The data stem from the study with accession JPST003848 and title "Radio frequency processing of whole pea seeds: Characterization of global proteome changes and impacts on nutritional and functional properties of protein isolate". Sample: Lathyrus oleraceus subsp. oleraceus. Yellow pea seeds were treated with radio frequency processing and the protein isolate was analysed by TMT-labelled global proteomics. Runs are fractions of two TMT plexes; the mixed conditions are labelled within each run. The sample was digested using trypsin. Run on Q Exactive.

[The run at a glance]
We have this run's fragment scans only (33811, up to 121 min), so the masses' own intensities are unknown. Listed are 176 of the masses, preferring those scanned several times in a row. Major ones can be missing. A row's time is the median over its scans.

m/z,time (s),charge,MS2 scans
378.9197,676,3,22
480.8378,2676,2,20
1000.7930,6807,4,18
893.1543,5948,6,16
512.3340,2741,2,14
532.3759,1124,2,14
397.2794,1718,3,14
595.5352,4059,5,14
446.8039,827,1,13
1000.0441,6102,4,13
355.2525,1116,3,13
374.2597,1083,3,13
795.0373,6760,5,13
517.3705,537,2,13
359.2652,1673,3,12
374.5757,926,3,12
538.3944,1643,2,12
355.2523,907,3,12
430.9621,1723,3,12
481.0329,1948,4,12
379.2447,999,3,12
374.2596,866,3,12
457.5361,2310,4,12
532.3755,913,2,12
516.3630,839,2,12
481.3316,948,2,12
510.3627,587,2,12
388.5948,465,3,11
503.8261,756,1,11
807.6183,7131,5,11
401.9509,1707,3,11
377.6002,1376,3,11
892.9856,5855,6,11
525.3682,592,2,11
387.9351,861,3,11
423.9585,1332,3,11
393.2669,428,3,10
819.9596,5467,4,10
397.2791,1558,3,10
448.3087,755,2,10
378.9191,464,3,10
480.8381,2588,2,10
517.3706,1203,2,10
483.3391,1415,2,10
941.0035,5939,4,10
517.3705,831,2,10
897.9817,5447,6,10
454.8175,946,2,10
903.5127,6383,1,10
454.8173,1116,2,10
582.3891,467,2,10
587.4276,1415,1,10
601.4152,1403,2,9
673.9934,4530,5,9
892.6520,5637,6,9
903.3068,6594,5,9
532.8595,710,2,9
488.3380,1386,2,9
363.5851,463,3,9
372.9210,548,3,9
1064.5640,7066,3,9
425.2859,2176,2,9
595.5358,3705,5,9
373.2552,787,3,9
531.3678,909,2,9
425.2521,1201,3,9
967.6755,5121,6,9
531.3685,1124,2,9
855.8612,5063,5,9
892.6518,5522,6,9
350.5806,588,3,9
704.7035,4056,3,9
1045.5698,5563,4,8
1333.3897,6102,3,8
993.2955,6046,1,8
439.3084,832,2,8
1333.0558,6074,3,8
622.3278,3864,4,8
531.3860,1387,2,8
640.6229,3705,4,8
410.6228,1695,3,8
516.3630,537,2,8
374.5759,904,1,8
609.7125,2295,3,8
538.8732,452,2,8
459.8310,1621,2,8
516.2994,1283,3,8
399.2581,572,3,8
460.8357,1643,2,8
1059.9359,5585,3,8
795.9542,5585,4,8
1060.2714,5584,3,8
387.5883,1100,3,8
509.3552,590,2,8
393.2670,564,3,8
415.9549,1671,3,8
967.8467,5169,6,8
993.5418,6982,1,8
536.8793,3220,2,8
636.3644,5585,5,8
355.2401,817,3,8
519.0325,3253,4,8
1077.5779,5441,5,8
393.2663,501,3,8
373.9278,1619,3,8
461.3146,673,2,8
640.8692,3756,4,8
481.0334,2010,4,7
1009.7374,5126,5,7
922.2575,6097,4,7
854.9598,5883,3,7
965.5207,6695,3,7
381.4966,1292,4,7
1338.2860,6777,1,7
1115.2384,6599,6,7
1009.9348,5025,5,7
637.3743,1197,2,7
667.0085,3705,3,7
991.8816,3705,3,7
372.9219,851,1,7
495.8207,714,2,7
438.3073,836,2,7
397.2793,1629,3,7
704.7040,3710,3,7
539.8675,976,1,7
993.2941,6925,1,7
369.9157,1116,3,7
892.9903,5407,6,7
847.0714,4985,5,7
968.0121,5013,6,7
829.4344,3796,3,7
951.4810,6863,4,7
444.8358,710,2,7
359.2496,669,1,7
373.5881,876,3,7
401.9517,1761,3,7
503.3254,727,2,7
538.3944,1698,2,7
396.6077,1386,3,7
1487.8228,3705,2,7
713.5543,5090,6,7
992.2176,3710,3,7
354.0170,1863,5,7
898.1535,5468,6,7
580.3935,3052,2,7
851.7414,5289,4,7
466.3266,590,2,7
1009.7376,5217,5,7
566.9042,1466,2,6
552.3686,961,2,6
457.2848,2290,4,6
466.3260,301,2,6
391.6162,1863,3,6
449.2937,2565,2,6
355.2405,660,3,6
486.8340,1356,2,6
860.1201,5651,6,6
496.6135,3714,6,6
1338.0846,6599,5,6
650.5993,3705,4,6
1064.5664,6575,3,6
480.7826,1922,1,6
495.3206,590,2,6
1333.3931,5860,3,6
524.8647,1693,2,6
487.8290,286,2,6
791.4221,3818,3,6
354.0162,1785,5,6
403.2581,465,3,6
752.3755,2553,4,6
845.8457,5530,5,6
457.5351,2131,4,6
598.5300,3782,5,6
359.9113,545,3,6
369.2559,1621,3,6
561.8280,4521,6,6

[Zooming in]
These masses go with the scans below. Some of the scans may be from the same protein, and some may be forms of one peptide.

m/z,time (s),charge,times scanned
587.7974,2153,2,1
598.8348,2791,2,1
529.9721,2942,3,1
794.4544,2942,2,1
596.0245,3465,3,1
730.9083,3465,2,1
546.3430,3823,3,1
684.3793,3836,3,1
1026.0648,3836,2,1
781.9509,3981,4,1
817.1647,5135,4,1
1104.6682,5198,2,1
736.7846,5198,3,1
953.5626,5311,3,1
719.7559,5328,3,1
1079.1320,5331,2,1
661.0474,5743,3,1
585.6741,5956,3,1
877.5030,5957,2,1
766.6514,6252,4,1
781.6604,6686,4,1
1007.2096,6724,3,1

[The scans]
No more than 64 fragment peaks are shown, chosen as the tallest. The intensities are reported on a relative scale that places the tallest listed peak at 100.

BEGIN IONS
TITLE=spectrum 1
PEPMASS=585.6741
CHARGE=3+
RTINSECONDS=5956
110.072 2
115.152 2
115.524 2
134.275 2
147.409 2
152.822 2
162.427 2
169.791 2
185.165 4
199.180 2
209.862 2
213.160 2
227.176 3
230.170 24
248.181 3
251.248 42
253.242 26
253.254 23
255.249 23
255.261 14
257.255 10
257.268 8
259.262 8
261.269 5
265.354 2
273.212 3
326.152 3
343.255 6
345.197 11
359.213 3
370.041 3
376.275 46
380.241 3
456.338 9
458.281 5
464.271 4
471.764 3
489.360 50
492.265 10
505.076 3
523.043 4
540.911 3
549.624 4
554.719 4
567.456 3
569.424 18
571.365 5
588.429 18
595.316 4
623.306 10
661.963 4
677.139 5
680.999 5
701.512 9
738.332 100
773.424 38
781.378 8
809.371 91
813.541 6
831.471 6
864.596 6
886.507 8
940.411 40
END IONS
Peak annotations: 376.275 is y1, 489.360 is y2, 588.429 is y3, 701.512 is y4, 345.197 is b1, 492.265 is b2, 623.306 is b3, 738.332 is b4, 809.371 is b5, 940.411 is b6, 464.271 is a2, 595.316 is a3, 781.378 is a5, 185.165 is internal LV-CO, 199.180 is internal LL-CO, 213.160 is internal LV, 227.176 is internal LL, 230.170 is intact tag
Matches:
- (tmt)-DFMDAMLLVLK(tmt) isolated at M+1 [99%]

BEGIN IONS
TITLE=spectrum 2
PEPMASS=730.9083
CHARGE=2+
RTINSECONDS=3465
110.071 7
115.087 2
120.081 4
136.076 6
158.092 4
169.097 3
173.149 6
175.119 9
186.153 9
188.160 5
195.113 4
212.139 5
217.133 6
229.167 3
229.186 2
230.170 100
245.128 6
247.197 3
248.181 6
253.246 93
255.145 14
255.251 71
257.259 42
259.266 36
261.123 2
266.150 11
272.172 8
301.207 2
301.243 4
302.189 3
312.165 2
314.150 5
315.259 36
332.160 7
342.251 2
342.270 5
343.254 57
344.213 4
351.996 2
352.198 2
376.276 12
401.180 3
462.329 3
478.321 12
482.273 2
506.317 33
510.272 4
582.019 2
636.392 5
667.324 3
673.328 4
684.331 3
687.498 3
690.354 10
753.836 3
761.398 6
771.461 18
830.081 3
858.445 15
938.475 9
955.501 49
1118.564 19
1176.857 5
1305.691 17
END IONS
Peak annotations: 175.119 is y1, 272.172 is y2, 690.354 is y6, 761.398 is y7, 858.445 is y8, 955.501 is y9, 1118.564 is y10, 343.254 is b1, 506.317 is b2, 771.461 is b5, 158.092 is y1-NH3, 255.145 is y2-NH3, 673.328 is y6-NH3, 938.475 is y9-NH3, 315.259 is a1, 478.321 is a2, 266.150 is internal PPA, 314.150 is internal PFS-H2O, 332.160 is internal PFS, 510.272 is internal PPAPF, 120.081 is immonium F, 136.076 is immonium Y, 230.170 is intact tag
Matches:
- (tmt)-LYPPAPFSSPR [99%]

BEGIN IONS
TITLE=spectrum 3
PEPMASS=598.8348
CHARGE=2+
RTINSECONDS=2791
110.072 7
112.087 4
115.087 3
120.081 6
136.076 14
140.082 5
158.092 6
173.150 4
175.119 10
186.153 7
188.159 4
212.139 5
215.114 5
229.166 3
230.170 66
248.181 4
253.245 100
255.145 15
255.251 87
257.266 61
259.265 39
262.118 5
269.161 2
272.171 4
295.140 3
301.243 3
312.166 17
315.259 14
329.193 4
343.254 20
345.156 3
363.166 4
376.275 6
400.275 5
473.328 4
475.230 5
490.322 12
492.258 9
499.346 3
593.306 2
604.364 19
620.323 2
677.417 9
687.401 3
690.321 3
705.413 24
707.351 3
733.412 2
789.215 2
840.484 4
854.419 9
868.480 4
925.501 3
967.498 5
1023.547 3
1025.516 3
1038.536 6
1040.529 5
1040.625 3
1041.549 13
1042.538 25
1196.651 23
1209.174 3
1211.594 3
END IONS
Peak annotations: 175.119 is y1, 272.171 is y2, 329.193 is y3, 492.258 is y4, 593.306 is y5, 707.351 is y6, 854.419 is y7, 343.254 is b1, 490.322 is b2, 604.364 is b3, 705.413 is b4, 868.480 is b5, 925.501 is b6, 158.092 is y1-NH3, 255.145 is y2-NH3, 312.166 is y3-NH3, 475.230 is y4-NH3, 690.321 is y6-NH3, 687.401 is b4-H2O, 315.259 is a1, 677.417 is a4, 840.484 is a5, 345.156 is internal FNT-H2O, 363.166 is internal FNT, 112.087 is immonium R-NH3, 120.081 is immonium F, 136.076 is immonium Y, 230.170 is intact tag
Matches:
- (tmt)-IFNTYGPR [99%]

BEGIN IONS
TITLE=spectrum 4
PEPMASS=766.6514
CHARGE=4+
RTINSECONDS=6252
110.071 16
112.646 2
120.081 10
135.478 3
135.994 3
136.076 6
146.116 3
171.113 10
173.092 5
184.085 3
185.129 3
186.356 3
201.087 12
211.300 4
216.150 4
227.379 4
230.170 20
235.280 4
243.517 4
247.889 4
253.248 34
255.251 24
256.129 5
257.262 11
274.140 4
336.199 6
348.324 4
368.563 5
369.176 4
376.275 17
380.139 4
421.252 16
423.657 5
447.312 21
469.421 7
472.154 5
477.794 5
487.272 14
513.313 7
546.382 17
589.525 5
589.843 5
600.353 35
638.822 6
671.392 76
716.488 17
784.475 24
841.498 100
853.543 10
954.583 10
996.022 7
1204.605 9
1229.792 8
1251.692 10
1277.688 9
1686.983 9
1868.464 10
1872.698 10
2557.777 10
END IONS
Peak annotations: 376.275 is y1, 447.312 is y2, 546.382 is y3, 716.488 is y5, 853.543 is y6, 1204.605 is y9, 487.272 is b3, 600.353 is b4, 671.392 is b5, 784.475 is b6, 841.498 is b7, 954.583 is b8, 171.113 is internal LG, 173.092 is internal TA, 185.129 is internal AI, 201.087 is internal EA, 256.129 is internal TTA-H2O, 274.140 is internal TTA, 110.071 is immonium H, 230.170 is intact tag
Matches:
- [+229.1629]-GEAIALGIAEMTTAVMASC[+45.9877]DHGIVAK[+229.1629] [90%]

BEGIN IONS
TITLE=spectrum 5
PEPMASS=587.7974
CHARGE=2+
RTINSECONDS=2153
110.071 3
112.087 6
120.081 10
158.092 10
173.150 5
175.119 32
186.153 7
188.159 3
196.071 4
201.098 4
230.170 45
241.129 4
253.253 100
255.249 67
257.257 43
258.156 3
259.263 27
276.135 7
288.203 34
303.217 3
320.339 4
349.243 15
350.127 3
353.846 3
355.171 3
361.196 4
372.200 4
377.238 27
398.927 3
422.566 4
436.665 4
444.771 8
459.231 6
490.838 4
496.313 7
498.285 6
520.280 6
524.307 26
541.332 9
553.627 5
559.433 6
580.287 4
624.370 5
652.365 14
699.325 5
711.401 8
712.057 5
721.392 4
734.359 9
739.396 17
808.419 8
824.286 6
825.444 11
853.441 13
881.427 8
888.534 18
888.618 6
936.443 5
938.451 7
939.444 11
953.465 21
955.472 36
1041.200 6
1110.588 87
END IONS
Peak annotations: 175.119 is y1, 377.238 is b1, 524.307 is b2, 652.365 is b3, 739.396 is b4, 853.441 is b5, 158.092 is y1-NH3, 258.156 is y2-CH4SO, 372.200 is y3-CH4SO, 459.231 is y4-CH4SO, 734.359 is y6-CH4SO, 721.392 is b4-H2O, 349.243 is a1, 496.313 is a2, 624.370 is a3, 711.401 is a4, 825.444 is a5, 112.087 is immonium R-NH3, 120.081 is immonium F, 230.170 is intact tag
Matches:
- (tmt)-FFQSNM(ox)R [99%]

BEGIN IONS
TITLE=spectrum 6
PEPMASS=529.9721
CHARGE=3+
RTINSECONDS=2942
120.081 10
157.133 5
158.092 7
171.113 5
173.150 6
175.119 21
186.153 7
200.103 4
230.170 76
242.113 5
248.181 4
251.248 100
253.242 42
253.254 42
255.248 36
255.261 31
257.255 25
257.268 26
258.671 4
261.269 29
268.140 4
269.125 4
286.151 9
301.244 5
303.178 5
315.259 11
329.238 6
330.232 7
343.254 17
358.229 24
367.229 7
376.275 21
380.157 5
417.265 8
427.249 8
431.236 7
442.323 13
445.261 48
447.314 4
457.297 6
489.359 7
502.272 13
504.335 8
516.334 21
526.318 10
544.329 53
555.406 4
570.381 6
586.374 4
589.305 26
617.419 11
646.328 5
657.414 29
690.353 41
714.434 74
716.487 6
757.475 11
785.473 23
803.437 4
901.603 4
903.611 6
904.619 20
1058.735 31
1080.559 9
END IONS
Peak annotations: 175.119 is y1, 303.178 is y2, 431.236 is y3, 502.272 is y4, 589.305 is y5, 690.353 is y6, 803.437 is y7, 358.229 is b1, 445.261 is b2, 544.329 is b3, 657.414 is b4, 714.434 is b5, 785.473 is b6, 158.092 is y1-NH3, 286.151 is y2-NH3, 427.249 is b2-H2O, 526.318 is b3-H2O, 330.232 is a1, 417.265 is a2, 516.334 is a3, 757.475 is a6, 230.170 is intact tag
Matches:
- (tmt)-QSVLGAITSAQQR [99%]

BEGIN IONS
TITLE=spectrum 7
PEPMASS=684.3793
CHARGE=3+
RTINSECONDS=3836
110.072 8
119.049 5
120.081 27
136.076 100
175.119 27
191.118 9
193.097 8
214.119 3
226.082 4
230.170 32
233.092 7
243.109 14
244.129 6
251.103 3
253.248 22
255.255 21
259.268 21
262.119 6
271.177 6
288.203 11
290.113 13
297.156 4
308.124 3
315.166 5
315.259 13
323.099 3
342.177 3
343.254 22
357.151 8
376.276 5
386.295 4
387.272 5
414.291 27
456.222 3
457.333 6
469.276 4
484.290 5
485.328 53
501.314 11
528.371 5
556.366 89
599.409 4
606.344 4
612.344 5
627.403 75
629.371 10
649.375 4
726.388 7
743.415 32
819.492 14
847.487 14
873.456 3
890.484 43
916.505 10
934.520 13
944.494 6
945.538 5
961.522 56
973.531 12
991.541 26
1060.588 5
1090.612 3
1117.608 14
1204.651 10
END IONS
Peak annotations: 175.119 is y1, 288.203 is y2, 387.272 is y3, 501.314 is y4, 629.371 is y5, 743.415 is y6, 890.484 is y7, 961.522 is y8, 1060.588 is y9, 1117.608 is y10, 1204.651 is y11, 343.254 is b1, 414.291 is b2, 485.328 is b3, 556.366 is b4, 627.403 is b5, 847.487 is b7, 934.520 is b8, 991.541 is b9, 1090.612 is b10, 271.177 is y2-NH3, 484.290 is y4-NH3, 612.344 is y5-NH3, 726.388 is y6-NH3, 873.456 is y7-NH3, 944.494 is y8-NH3, 916.505 is b8-H2O, 973.531 is b9-H2O, 315.259 is a1, 386.295 is a2, 457.333 is a3, 528.371 is a4, 599.409 is a5, 819.492 is a7, 214.119 is internal NV, 233.092 is internal YS-H2O, 243.109 is internal NQ, 244.129 is internal SGV, 251.103 is internal YS, 262.119 is internal FN, 290.113 is internal GYS-H2O, 308.124 is internal GYS, 315.166 is internal SGVA, 342.177 is internal QNV, 357.151 is internal NQN, 456.222 is internal NQNV, 120.081 is immonium F, 136.076 is immonium Y, 230.170 is intact tag
Matches:
- (tmt)-IAAAAGYSGVAFNQNVLR [99%]

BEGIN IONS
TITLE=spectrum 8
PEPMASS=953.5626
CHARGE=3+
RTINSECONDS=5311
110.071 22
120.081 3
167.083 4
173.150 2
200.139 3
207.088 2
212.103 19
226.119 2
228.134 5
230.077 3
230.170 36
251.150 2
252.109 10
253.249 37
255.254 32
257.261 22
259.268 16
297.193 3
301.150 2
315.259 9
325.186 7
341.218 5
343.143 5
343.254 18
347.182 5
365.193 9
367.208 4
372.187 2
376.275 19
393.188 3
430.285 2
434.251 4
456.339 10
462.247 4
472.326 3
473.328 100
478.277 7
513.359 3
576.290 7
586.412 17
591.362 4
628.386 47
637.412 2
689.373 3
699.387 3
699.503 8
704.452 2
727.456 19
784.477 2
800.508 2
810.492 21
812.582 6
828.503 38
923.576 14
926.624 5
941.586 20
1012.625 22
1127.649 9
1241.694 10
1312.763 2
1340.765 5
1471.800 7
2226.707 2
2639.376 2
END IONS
Peak annotations: 376.275 is y1, 473.328 is y2, 586.412 is y3, 699.503 is y4, 812.582 is y5, 926.624 is y6, 343.254 is b1, 456.339 is b2, 513.359 is b3, 628.386 is b4, 727.456 is b5, 828.503 is b6, 941.586 is b7, 1012.625 is b8, 1127.649 is b9, 1241.694 is b11, 1340.765 is b12, 1471.800 is b13, 810.492 is b6-H2O, 923.576 is b7-H2O, 315.259 is a1, 800.508 is a6, 1312.763 is a12, 200.139 is internal NI-CO, 212.103 is internal PN, 228.134 is internal NI, 230.077 is internal DGG, 251.150 is internal IH, 252.109 is internal HN, 325.186 is internal PNI, 341.218 is internal NLL, 343.143 is internal MPN, 365.193 is internal NIH, 462.247 is internal PNIH, 478.277 is internal IHNL, 576.290 is internal PNIHN, 689.373 is internal PNIHNL, 110.071 is immonium H, 230.170 is intact tag
Matches:
- (tmt)-LLGDVTIADGGVMPNIHNLLLPK(tmt) [99%]

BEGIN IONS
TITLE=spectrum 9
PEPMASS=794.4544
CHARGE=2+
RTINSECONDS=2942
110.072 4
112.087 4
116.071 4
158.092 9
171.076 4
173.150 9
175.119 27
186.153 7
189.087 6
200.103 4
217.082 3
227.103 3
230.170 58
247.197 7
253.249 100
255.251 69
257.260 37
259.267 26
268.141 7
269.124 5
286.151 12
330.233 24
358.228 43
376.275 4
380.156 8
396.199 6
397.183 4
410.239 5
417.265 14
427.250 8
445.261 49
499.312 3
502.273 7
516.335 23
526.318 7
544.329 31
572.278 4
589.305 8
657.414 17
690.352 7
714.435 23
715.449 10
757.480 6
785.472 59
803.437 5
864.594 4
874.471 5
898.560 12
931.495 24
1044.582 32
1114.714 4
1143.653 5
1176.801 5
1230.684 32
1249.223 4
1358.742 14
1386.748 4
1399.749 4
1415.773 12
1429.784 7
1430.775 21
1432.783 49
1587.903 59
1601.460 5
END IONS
The same neutral mass as scan 6, in a different charge state and at about the same time. Recurring here: that scan's b4, b5, b6, y1, y4, y5, y6 and y7.
Peak annotations: 175.119 is y1, 502.273 is y4, 589.305 is y5, 690.352 is y6, 803.437 is y7, 874.471 is y8, 931.495 is y9, 1044.582 is y10, 1143.653 is y11, 1230.684 is y12, 358.228 is b1, 445.261 is b2, 544.329 is b3, 657.414 is b4, 714.435 is b5, 785.472 is b6, 898.560 is b7, 158.092 is y1-NH3, 286.151 is y2-NH3, 572.278 is y5-NH3, 427.250 is b2-H2O, 526.318 is b3-H2O, 330.233 is a1, 417.265 is a2, 516.335 is a3, 757.480 is a6, 1587.903 is p, 171.076 is internal TS-H2O, 189.087 is internal TS, 200.103 is internal AQ, 112.087 is immonium R-NH3, 230.170 is intact tag
Matches:
- (tmt)-QSVLGAITSAQQR [99%]

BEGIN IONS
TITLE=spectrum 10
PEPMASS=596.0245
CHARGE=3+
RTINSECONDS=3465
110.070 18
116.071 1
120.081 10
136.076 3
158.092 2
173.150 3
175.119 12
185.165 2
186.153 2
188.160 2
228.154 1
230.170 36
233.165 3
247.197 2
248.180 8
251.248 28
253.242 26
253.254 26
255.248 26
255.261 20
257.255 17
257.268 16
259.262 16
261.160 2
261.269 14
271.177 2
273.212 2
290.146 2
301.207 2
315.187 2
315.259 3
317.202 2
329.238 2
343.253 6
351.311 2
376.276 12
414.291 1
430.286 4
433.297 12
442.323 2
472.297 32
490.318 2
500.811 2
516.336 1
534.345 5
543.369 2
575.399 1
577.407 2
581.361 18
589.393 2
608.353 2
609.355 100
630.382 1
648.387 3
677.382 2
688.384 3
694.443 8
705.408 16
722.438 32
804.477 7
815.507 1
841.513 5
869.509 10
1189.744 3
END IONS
Peak annotations: 376.276 is y1, 433.297 is y2, 534.345 is y3, 648.387 is y4, 705.408 is y5, 804.477 is y6, 343.253 is b1, 472.297 is b2, 609.355 is b3, 722.438 is b4, 869.509 is b5, 516.336 is y3-H2O, 630.382 is y4-H2O, 688.384 is y5-NH3, 315.259 is a1, 581.361 is a3, 694.443 is a4, 841.513 is a5, 233.165 is internal IF-CO, 261.160 is internal IF, 110.070 is immonium H, 120.081 is immonium F, 230.170 is intact tag
Matches:
- (tmt)-IEHIFLVGNTGK(tmt) [99%]

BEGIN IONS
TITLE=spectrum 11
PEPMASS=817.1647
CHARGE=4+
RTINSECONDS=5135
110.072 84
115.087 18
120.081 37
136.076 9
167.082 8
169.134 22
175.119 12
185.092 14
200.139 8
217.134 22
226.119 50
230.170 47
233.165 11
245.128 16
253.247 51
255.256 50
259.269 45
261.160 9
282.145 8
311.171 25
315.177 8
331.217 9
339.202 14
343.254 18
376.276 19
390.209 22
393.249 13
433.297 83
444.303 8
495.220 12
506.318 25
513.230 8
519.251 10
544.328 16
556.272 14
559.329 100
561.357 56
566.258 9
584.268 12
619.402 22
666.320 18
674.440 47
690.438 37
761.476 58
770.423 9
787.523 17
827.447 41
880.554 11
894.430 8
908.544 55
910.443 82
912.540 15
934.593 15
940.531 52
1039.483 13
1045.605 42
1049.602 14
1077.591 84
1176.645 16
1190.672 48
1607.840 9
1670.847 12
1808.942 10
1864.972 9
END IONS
Peak annotations: nothing assigned
Matches: none found

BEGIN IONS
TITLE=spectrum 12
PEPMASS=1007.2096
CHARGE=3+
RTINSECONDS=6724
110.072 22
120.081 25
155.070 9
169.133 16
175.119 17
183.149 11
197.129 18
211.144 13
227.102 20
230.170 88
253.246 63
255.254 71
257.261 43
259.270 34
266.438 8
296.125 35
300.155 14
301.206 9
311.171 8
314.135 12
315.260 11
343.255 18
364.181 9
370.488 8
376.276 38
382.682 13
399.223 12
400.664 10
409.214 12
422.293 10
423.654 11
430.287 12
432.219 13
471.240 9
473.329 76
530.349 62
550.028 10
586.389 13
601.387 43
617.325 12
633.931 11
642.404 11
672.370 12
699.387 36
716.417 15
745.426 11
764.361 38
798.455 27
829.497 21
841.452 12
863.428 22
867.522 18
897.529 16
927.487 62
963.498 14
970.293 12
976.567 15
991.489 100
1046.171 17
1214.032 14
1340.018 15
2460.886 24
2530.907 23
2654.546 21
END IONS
Peak annotations: 376.276 is y1, 473.329 is y2, 530.349 is y3, 601.387 is y4, 716.417 is y5, 829.497 is y6, 976.567 is y7, 745.426 is y12++, 617.325 is b4, 764.361 is b5, 863.428 is b6, 991.489 is b7, 699.387 is y5-NH3, 927.487 is b7-CH4SO, 963.498 is a7, 296.125 is internal PES-H2O, 300.155 is internal LEG, 314.135 is internal PES, 120.081 is immonium F, 230.170 is intact tag
Matches:
- (tmt)-SWGGM(ox)VQPESLLEGLLTFLDAGPK(tmt) [99%]

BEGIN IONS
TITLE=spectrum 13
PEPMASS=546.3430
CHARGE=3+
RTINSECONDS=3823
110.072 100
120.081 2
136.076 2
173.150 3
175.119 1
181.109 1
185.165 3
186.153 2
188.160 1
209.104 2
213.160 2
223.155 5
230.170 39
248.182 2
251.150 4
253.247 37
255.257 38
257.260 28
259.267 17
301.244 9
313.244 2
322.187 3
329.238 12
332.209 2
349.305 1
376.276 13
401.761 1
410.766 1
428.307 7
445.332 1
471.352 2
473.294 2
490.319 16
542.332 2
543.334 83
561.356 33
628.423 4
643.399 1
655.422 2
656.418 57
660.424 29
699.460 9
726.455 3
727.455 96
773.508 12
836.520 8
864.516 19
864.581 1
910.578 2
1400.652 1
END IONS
Peak annotations: 376.276 is y1, 490.319 is y2, 561.356 is y3, 660.424 is y4, 773.508 is y5, 329.238 is b1, 428.307 is b2, 543.334 is b3, 656.418 is b4, 727.455 is b5, 864.516 is b6, 473.294 is y2-NH3, 643.399 is y4-NH3, 301.244 is a1, 628.423 is a4, 699.460 is a5, 836.520 is a6, 181.109 is internal AH-CO, 185.165 is internal LV-CO, 209.104 is internal AH, 213.160 is internal LV, 223.155 is internal HL-CO, 251.150 is internal HL, 322.187 is internal LAH, 110.072 is immonium H, 230.170 is intact tag
Matches:
- (tmt)-VVDLAHLVANK(tmt) [99%]

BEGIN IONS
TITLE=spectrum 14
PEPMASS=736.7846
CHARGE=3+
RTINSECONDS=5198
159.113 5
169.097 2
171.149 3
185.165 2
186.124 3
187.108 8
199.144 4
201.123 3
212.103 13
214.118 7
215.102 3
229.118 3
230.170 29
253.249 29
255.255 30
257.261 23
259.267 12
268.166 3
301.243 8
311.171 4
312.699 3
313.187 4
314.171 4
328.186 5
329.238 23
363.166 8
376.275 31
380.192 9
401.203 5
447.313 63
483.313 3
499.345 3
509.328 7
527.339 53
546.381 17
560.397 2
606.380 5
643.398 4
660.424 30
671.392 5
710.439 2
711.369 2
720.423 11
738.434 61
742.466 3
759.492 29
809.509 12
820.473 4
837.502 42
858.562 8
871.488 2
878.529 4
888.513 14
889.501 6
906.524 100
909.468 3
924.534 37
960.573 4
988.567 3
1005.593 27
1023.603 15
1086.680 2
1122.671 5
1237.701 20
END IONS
Peak annotations: 376.275 is y1, 447.313 is y2, 546.381 is y3, 660.424 is y4, 759.492 is y5, 858.562 is y6, 1086.680 is y8, 329.238 is b1, 527.339 is b3, 738.434 is b5, 837.502 is b6, 924.534 is b7, 1023.603 is b8, 1122.671 is b9, 1237.701 is b10, 643.398 is y4-NH3, 742.466 is y5-NH3, 509.328 is b3-H2O, 606.380 is b4-H2O, 720.423 is b5-H2O, 820.473 is b6-NH3, 906.524 is b7-H2O, 1005.593 is b8-H2O, 301.243 is a1, 499.345 is a3, 710.439 is a5, 809.509 is a6, 159.113 is internal VS-CO, 169.097 is internal VS-H2O, 171.149 is internal VV-CO, 186.124 is internal NV-CO, 187.108 is internal VS, 199.144 is internal VV, 201.123 is internal DL-CO, 212.103 is internal PN, 214.118 is internal NV, 215.102 is internal VD, 229.118 is internal DL, 311.171 is internal PNV, 313.187 is internal VVN, 314.171 is internal VVD, 328.186 is internal VDL, 401.203 is internal SVVD, 230.170 is intact tag
Matches:
- (tmt)-VPTPNVSVVDLVVNVAK(tmt) [99%]

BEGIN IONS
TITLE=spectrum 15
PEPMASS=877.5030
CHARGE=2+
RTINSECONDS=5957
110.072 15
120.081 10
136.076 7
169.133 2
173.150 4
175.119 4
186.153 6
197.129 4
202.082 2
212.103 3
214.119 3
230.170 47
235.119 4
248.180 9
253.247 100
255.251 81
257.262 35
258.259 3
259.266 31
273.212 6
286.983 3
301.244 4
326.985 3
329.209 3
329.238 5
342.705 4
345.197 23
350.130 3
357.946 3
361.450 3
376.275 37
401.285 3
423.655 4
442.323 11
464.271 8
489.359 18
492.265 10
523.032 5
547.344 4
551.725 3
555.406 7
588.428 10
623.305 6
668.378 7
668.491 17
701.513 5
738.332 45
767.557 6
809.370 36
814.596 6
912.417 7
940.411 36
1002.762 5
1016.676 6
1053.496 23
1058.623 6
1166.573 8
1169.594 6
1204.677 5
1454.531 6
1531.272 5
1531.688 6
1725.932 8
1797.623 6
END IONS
Peak annotations: 376.275 is y1, 489.359 is y2, 588.428 is y3, 701.513 is y4, 814.596 is y5, 1016.676 is y7, 345.197 is b1, 492.265 is b2, 623.305 is b3, 738.332 is b4, 809.370 is b5, 940.411 is b6, 1053.496 is b7, 1166.573 is b8, 464.271 is a2, 912.417 is a6, 120.081 is immonium F, 230.170 is intact tag
Matches:
- (tmt)-DFMDAMLLVLK(tmt) [99%]

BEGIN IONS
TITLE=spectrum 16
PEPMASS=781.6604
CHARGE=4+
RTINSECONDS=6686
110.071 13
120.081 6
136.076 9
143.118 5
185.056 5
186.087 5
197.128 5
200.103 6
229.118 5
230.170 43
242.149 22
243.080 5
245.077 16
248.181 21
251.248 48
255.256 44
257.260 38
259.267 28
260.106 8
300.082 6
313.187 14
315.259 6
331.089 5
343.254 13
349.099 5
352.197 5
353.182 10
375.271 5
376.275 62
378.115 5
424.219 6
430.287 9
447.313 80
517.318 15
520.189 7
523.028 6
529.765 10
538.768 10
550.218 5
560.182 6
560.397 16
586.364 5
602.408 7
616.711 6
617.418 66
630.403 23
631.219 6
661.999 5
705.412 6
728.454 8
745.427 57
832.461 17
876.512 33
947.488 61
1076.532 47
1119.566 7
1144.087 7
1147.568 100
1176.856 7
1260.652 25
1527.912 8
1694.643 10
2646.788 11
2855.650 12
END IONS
Peak annotations: 376.275 is y1, 447.313 is y2, 560.397 is y3, 617.418 is y4, 876.512 is y6, 343.254 is b1, 430.287 is b2, 517.318 is b3, 630.403 is b4, 745.427 is b5, 832.461 is b6, 947.488 is b7, 1076.532 is b8, 1147.568 is b9, 1260.652 is b10, 728.454 is y5-NH3, 315.259 is a1, 602.408 is a4, 1119.566 is a9, 186.087 is internal QG, 200.103 is internal QA, 229.118 is internal LD, 242.149 is internal IQ, 245.077 is internal DE, 260.106 is internal MQ, 313.187 is internal AIQ, 349.099 is internal QAC[+45.9877], 378.115 is internal C[+45.9877]LD, 230.170 is intact tag
Matches:
- [+229.1629]-ISSLDSDEAIQLQAC[+45.9877]LDAVMQGLAK[+229.1629] [90%]

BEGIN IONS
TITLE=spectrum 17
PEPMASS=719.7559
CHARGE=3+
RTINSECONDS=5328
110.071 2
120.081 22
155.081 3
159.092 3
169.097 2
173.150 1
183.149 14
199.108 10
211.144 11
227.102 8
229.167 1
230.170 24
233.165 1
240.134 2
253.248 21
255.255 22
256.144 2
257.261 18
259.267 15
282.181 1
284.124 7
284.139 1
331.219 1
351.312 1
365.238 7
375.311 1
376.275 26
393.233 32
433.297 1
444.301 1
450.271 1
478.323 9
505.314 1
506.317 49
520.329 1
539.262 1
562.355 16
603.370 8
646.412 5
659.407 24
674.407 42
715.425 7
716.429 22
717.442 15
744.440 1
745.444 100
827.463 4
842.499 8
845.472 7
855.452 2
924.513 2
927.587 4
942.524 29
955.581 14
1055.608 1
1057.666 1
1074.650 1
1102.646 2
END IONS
Peak annotations: 376.275 is y1, 562.355 is y2, 659.407 is y3, 716.429 is y4, 845.472 is y5, 942.524 is y6, 1055.608 is y7, 393.233 is b1, 506.317 is b2, 603.370 is b3, 674.407 is b4, 745.444 is b5, 842.499 is b6, 955.581 is b7, 1102.646 is b8, 827.463 is y5-H2O, 924.513 is y6-H2O, 365.238 is a1, 478.323 is a2, 646.412 is a4, 927.587 is a7, 1074.650 is a8, 155.081 is internal GP, 169.097 is internal PA, 183.149 is internal IP-CO, 199.108 is internal PE-CO, 211.144 is internal IP, 227.102 is internal PE, 240.134 is internal PAA, 256.144 is internal PW-CO, 282.181 is internal IPA, 284.124 is internal PEG, 284.139 is internal PW, 450.271 is internal PAAPI, 120.081 is immonium F, 159.092 is immonium W, 230.170 is intact tag
Matches:
- (tmt)-YIPAAPIFLPEGPWK(tmt) [99%]

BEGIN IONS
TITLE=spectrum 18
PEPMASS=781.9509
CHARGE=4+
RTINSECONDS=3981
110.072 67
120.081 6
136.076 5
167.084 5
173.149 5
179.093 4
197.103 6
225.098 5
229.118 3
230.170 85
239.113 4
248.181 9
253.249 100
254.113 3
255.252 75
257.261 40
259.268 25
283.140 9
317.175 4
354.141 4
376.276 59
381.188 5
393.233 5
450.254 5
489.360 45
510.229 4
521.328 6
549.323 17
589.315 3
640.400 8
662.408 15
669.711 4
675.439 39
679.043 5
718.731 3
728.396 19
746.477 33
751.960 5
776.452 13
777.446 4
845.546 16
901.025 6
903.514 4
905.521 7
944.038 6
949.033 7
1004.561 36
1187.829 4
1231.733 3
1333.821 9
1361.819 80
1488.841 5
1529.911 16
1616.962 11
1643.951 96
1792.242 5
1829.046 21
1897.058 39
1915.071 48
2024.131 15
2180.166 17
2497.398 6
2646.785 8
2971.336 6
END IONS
Peak annotations: 376.276 is y1, 489.360 is y2, 675.439 is y3, 746.477 is y4, 845.546 is y5, 393.233 is b1, 450.254 is b2, 549.323 is b3, 662.408 is b4, 776.452 is b5, 1004.561 is b7, 1361.819 is b8, 1529.911 is b10, 1643.951 is b11, 1915.071 is b14, 905.521 is b13-H2O++, 1897.058 is b14-H2O, 949.033 is b14-H2O++, 521.328 is a3, 1333.821 is a8, 777.446 is p-H2O++++, 197.103 is internal SH-CO, 225.098 is internal SH, 229.118 is internal LD, 283.140 is internal PAN, 354.141 is internal SHE, 640.400 is internal K(tmt)PAN, 110.072 is immonium H, 136.076 is immonium Y, 230.170 is intact tag
Matches:
- (tmt)-YGVLNLDK(tmt)PANPSSHEVVAWIK(tmt) [99%]

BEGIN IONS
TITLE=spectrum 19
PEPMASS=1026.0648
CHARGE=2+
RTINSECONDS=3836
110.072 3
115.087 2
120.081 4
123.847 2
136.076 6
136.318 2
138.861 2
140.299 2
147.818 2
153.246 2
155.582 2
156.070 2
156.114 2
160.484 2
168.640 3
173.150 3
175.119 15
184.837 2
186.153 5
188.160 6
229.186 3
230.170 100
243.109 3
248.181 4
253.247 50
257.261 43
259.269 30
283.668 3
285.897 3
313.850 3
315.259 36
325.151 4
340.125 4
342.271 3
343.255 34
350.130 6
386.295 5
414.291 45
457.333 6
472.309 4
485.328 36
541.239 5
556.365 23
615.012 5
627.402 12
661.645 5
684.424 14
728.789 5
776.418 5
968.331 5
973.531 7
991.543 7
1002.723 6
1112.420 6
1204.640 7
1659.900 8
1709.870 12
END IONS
Same neutral mass as scan 7, at another charge and at about the same time. The peaks in common include that scan's b1, b2, b3, b4, b5, b9, y1 and y11.
Peak annotations: 175.119 is y1, 1204.640 is y11, 343.255 is b1, 414.291 is b2, 485.328 is b3, 556.365 is b4, 627.402 is b5, 684.424 is b6, 991.543 is b9, 973.531 is b9-H2O, 315.259 is a1, 386.295 is a2, 457.333 is a3, 243.109 is internal NQ, 120.081 is immonium F, 136.076 is immonium Y, 230.170 is intact tag
Matches:
- (tmt)-IAAAAGYSGVAFNQNVLR [99%]

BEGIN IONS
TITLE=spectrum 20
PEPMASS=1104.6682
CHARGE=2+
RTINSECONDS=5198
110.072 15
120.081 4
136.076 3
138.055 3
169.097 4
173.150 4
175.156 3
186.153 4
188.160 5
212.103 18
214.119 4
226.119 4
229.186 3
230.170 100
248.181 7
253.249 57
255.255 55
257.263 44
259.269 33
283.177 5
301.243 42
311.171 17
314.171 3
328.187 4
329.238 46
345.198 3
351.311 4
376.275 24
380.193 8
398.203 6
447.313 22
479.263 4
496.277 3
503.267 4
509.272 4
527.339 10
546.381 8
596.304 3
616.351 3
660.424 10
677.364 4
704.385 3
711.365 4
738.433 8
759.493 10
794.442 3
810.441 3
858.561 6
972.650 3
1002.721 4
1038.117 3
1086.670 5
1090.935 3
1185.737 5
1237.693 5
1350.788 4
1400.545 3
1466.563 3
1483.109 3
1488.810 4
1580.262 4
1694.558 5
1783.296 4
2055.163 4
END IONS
Same neutral mass as scan 14, at another charge and at about the same time. Recurring here: that scan's b10, y1, y2, y3, y4, y5, y6 and y8.
Peak annotations: 376.275 is y1, 447.313 is y2, 546.381 is y3, 660.424 is y4, 759.493 is y5, 858.561 is y6, 1086.670 is y8, 1185.737 is y9, 329.238 is b1, 527.339 is b3, 738.433 is b5, 1237.693 is b10, 1350.788 is b11, 301.243 is a1, 311.171 is internal PNV, 314.171 is internal VVD, 328.187 is internal VDL, 398.203 is internal PNVS, 509.272 is internal PTPNV, 596.304 is internal PTPNVS, 230.170 is intact tag
Matches:
- (tmt)-VPTPNVSVVDLVVNVAK(tmt) [99%]

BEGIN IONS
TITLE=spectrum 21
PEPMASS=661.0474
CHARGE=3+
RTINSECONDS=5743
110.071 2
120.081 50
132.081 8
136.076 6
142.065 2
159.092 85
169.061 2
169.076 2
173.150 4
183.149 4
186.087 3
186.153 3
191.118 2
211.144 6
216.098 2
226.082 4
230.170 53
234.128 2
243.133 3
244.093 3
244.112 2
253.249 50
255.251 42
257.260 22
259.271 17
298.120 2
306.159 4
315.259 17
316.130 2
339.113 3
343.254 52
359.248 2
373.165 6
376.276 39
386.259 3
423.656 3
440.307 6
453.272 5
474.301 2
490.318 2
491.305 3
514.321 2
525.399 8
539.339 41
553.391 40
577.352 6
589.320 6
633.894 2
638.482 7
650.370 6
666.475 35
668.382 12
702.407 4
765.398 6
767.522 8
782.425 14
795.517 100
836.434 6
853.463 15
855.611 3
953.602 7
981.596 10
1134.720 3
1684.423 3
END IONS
Peak annotations: 376.276 is y1, 539.339 is y2, 668.382 is y3, 782.425 is y4, 853.463 is y5, 343.254 is b1, 440.307 is b2, 553.391 is b3, 666.475 is b4, 795.517 is b5, 981.596 is b6, 359.248 is y1-NH3, 650.370 is y3-H2O, 765.398 is y4-NH3, 836.434 is y5-NH3, 315.259 is a1, 525.399 is a3, 638.482 is a4, 767.522 is a5, 953.602 is a6, 183.149 is internal PL-CO, 186.087 is internal AN, 211.144 is internal PL, 216.098 is internal NE-CO, 226.082 is internal NE-H2O, 243.133 is internal LE, 244.093 is internal NE, 298.120 is internal EW-H2O, 316.130 is internal EW, 453.272 is internal PLLE, 120.081 is immonium F, 136.076 is immonium Y, 159.092 is immonium W, 230.170 is intact tag
Matches:
- (tmt)-LPLLEWFANEYK(tmt) [99%]

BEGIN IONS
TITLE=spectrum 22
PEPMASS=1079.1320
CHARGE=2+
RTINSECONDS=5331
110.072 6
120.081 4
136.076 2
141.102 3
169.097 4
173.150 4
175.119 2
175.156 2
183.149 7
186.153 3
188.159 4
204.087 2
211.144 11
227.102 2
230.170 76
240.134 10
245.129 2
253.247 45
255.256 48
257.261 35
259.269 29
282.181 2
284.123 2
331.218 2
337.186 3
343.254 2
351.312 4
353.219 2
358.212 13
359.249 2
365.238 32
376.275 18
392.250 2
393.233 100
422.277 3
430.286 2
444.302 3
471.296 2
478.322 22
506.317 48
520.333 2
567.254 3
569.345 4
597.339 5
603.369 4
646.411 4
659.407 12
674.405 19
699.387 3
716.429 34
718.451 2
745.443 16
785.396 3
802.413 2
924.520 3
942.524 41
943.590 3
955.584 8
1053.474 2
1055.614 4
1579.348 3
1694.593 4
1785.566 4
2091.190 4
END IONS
Same neutral mass as scan 17, in a different charge state and at about the same time. Shared peaks include that scan's b4, b5, b7, y1, y3, y4, y6 and y7.
Peak annotations: 376.275 is y1, 659.407 is y3, 716.429 is y4, 942.524 is y6, 1055.614 is y7, 393.233 is b1, 506.317 is b2, 603.369 is b3, 674.405 is b4, 745.443 is b5, 955.584 is b7, 359.249 is y1-NH3, 924.520 is y6-H2O, 365.238 is a1, 478.322 is a2, 646.411 is a4, 141.102 is internal PA-CO, 169.097 is internal PA, 183.149 is internal IP-CO, 211.144 is internal IP, 227.102 is internal PE, 240.134 is internal PAA, 282.181 is internal IPA, 284.123 is internal PEG, 337.186 is internal PAAP, 353.219 is internal IPAA, 358.212 is internal PIF, 471.296 is internal PIFL, 567.254 is internal PEGPW, 597.339 is internal PAAPIF, 120.081 is immonium F, 136.076 is immonium Y, 230.170 is intact tag
Matches:
- (tmt)-YIPAAPIFLPEGPWK(tmt) [99%]

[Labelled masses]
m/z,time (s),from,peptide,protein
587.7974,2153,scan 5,(tmt)-FFQSNM(ox)R,UDP-glucuronate decarboxylase (A0A9D4X711)
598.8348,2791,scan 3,(tmt)-IFNTYGPR,UDP-glucuronate decarboxylase (A0A9D4X711)
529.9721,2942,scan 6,(tmt)-QSVLGAITSAQQR,Ethylene-responsive transcription factor 13 (A0A9D5BKB0)
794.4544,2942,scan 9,(tmt)-QSVLGAITSAQQR,Ethylene-responsive transcription factor 13 (A0A9D5BKB0)
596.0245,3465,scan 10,(tmt)-IEHIFLVGNTGK(tmt),Dolichyl-diphosphooligosaccharide--protein glycosyltransferase subunit 2 (A0A9D5A592)
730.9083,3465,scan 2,(tmt)-LYPPAPFSSPR,CYP82A1
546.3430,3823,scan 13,(tmt)-VVDLAHLVANK(tmt),GAPB
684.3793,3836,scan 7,(tmt)-IAAAAGYSGVAFNQNVLR,glutamate N-acetyltransferase (A0A9D4W3I3)
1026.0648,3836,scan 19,(tmt)-IAAAAGYSGVAFNQNVLR,glutamate N-acetyltransferase (A0A9D4W3I3)
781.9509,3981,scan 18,(tmt)-YGVLNLDK(tmt)PANPSSHEVVAWIK(tmt),Centromere/microtubule-binding protein cbf5 (A0A9D4VRF9)
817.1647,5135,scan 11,unassigned,-
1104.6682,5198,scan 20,(tmt)-VPTPNVSVVDLVVNVAK(tmt),GAPB
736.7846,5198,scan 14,(tmt)-VPTPNVSVVDLVVNVAK(tmt),GAPB
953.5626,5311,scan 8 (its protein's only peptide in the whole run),(tmt)-LLGDVTIADGGVMPNIHNLLLPK(tmt),Histone H2A (A0A9D5AJS4) (rests on one peptide)
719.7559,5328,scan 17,(tmt)-YIPAAPIFLPEGPWK(tmt),glutamate N-acetyltransferase (A0A9D4W3I3)
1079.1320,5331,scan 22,(tmt)-YIPAAPIFLPEGPWK(tmt),glutamate N-acetyltransferase (A0A9D4W3I3)
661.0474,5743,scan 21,(tmt)-LPLLEWFANEYK(tmt),a variant or close relative of Ethylene-responsive transcription factor 13 (A0A9D5BKB0)
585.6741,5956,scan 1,(tmt)-DFMDAMLLVLK(tmt) isolated at M+1,CYP82A1
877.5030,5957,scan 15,(tmt)-DFMDAMLLVLK(tmt),CYP82A1
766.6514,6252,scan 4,[+229.1629]-GEAIALGIAEMTTAVMASC[+45.9877]DHGIVAK[+229.1629],Centromere/microtubule-binding protein cbf5 (A0A9D4VRF9)
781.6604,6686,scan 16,[+229.1629]-ISSLDSDEAIQLQAC[+45.9877]LDAVMQGLAK[+229.1629],glutamate N-acetyltransferase (A0A9D4W3I3)
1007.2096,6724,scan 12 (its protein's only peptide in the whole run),(tmt)-SWGGM(ox)VQPESLLEGLLTFLDAGPK(tmt),UBX domain-containing protein (A0A9D4XF23) (rests on one peptide)

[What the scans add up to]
- Scans 1, 2 and 15: 2 peptides of Cytochrome P450 82A1 (CYP82A1, Q43068). These scans cover residues 307-317 and 401-411 of its 544 residues.
- Scans 3 and 5: 2 peptides of UDP-glucuronate decarboxylase (KIW84_057832, A0A9D4X711). These scans cover residues 28-34 and 203-210 of its 346 residues.
- Scans 4 and 18: 2 peptides of Centromere/microtubule-binding protein cbf5 (KIW84_073969, A0A9D4VRF9). These scans cover residues 92-113 and 343-368 of its 611 residues.
- Scans 6, 9 and 21: 2 peptides of Ethylene-responsive transcription factor 13 (KIW84_013405, A0A9D5BKB0) or of its close relatives.
- Scans 7, 16, 17, 19 and 22: 3 peptides of glutamate N-acetyltransferase (KIW84_061833, A0A9D4W3I3). These scans cover residues 79-93, 338-362 and 415-432 of its 501 residues.
- Scans 13, 14 and 20: 2 peptides of Glyceraldehyde-3-phosphate dehydrogenase B, chloroplastic (GAPB, P12859). These scans cover residues 321-337 and 411-421 of its 451 residues.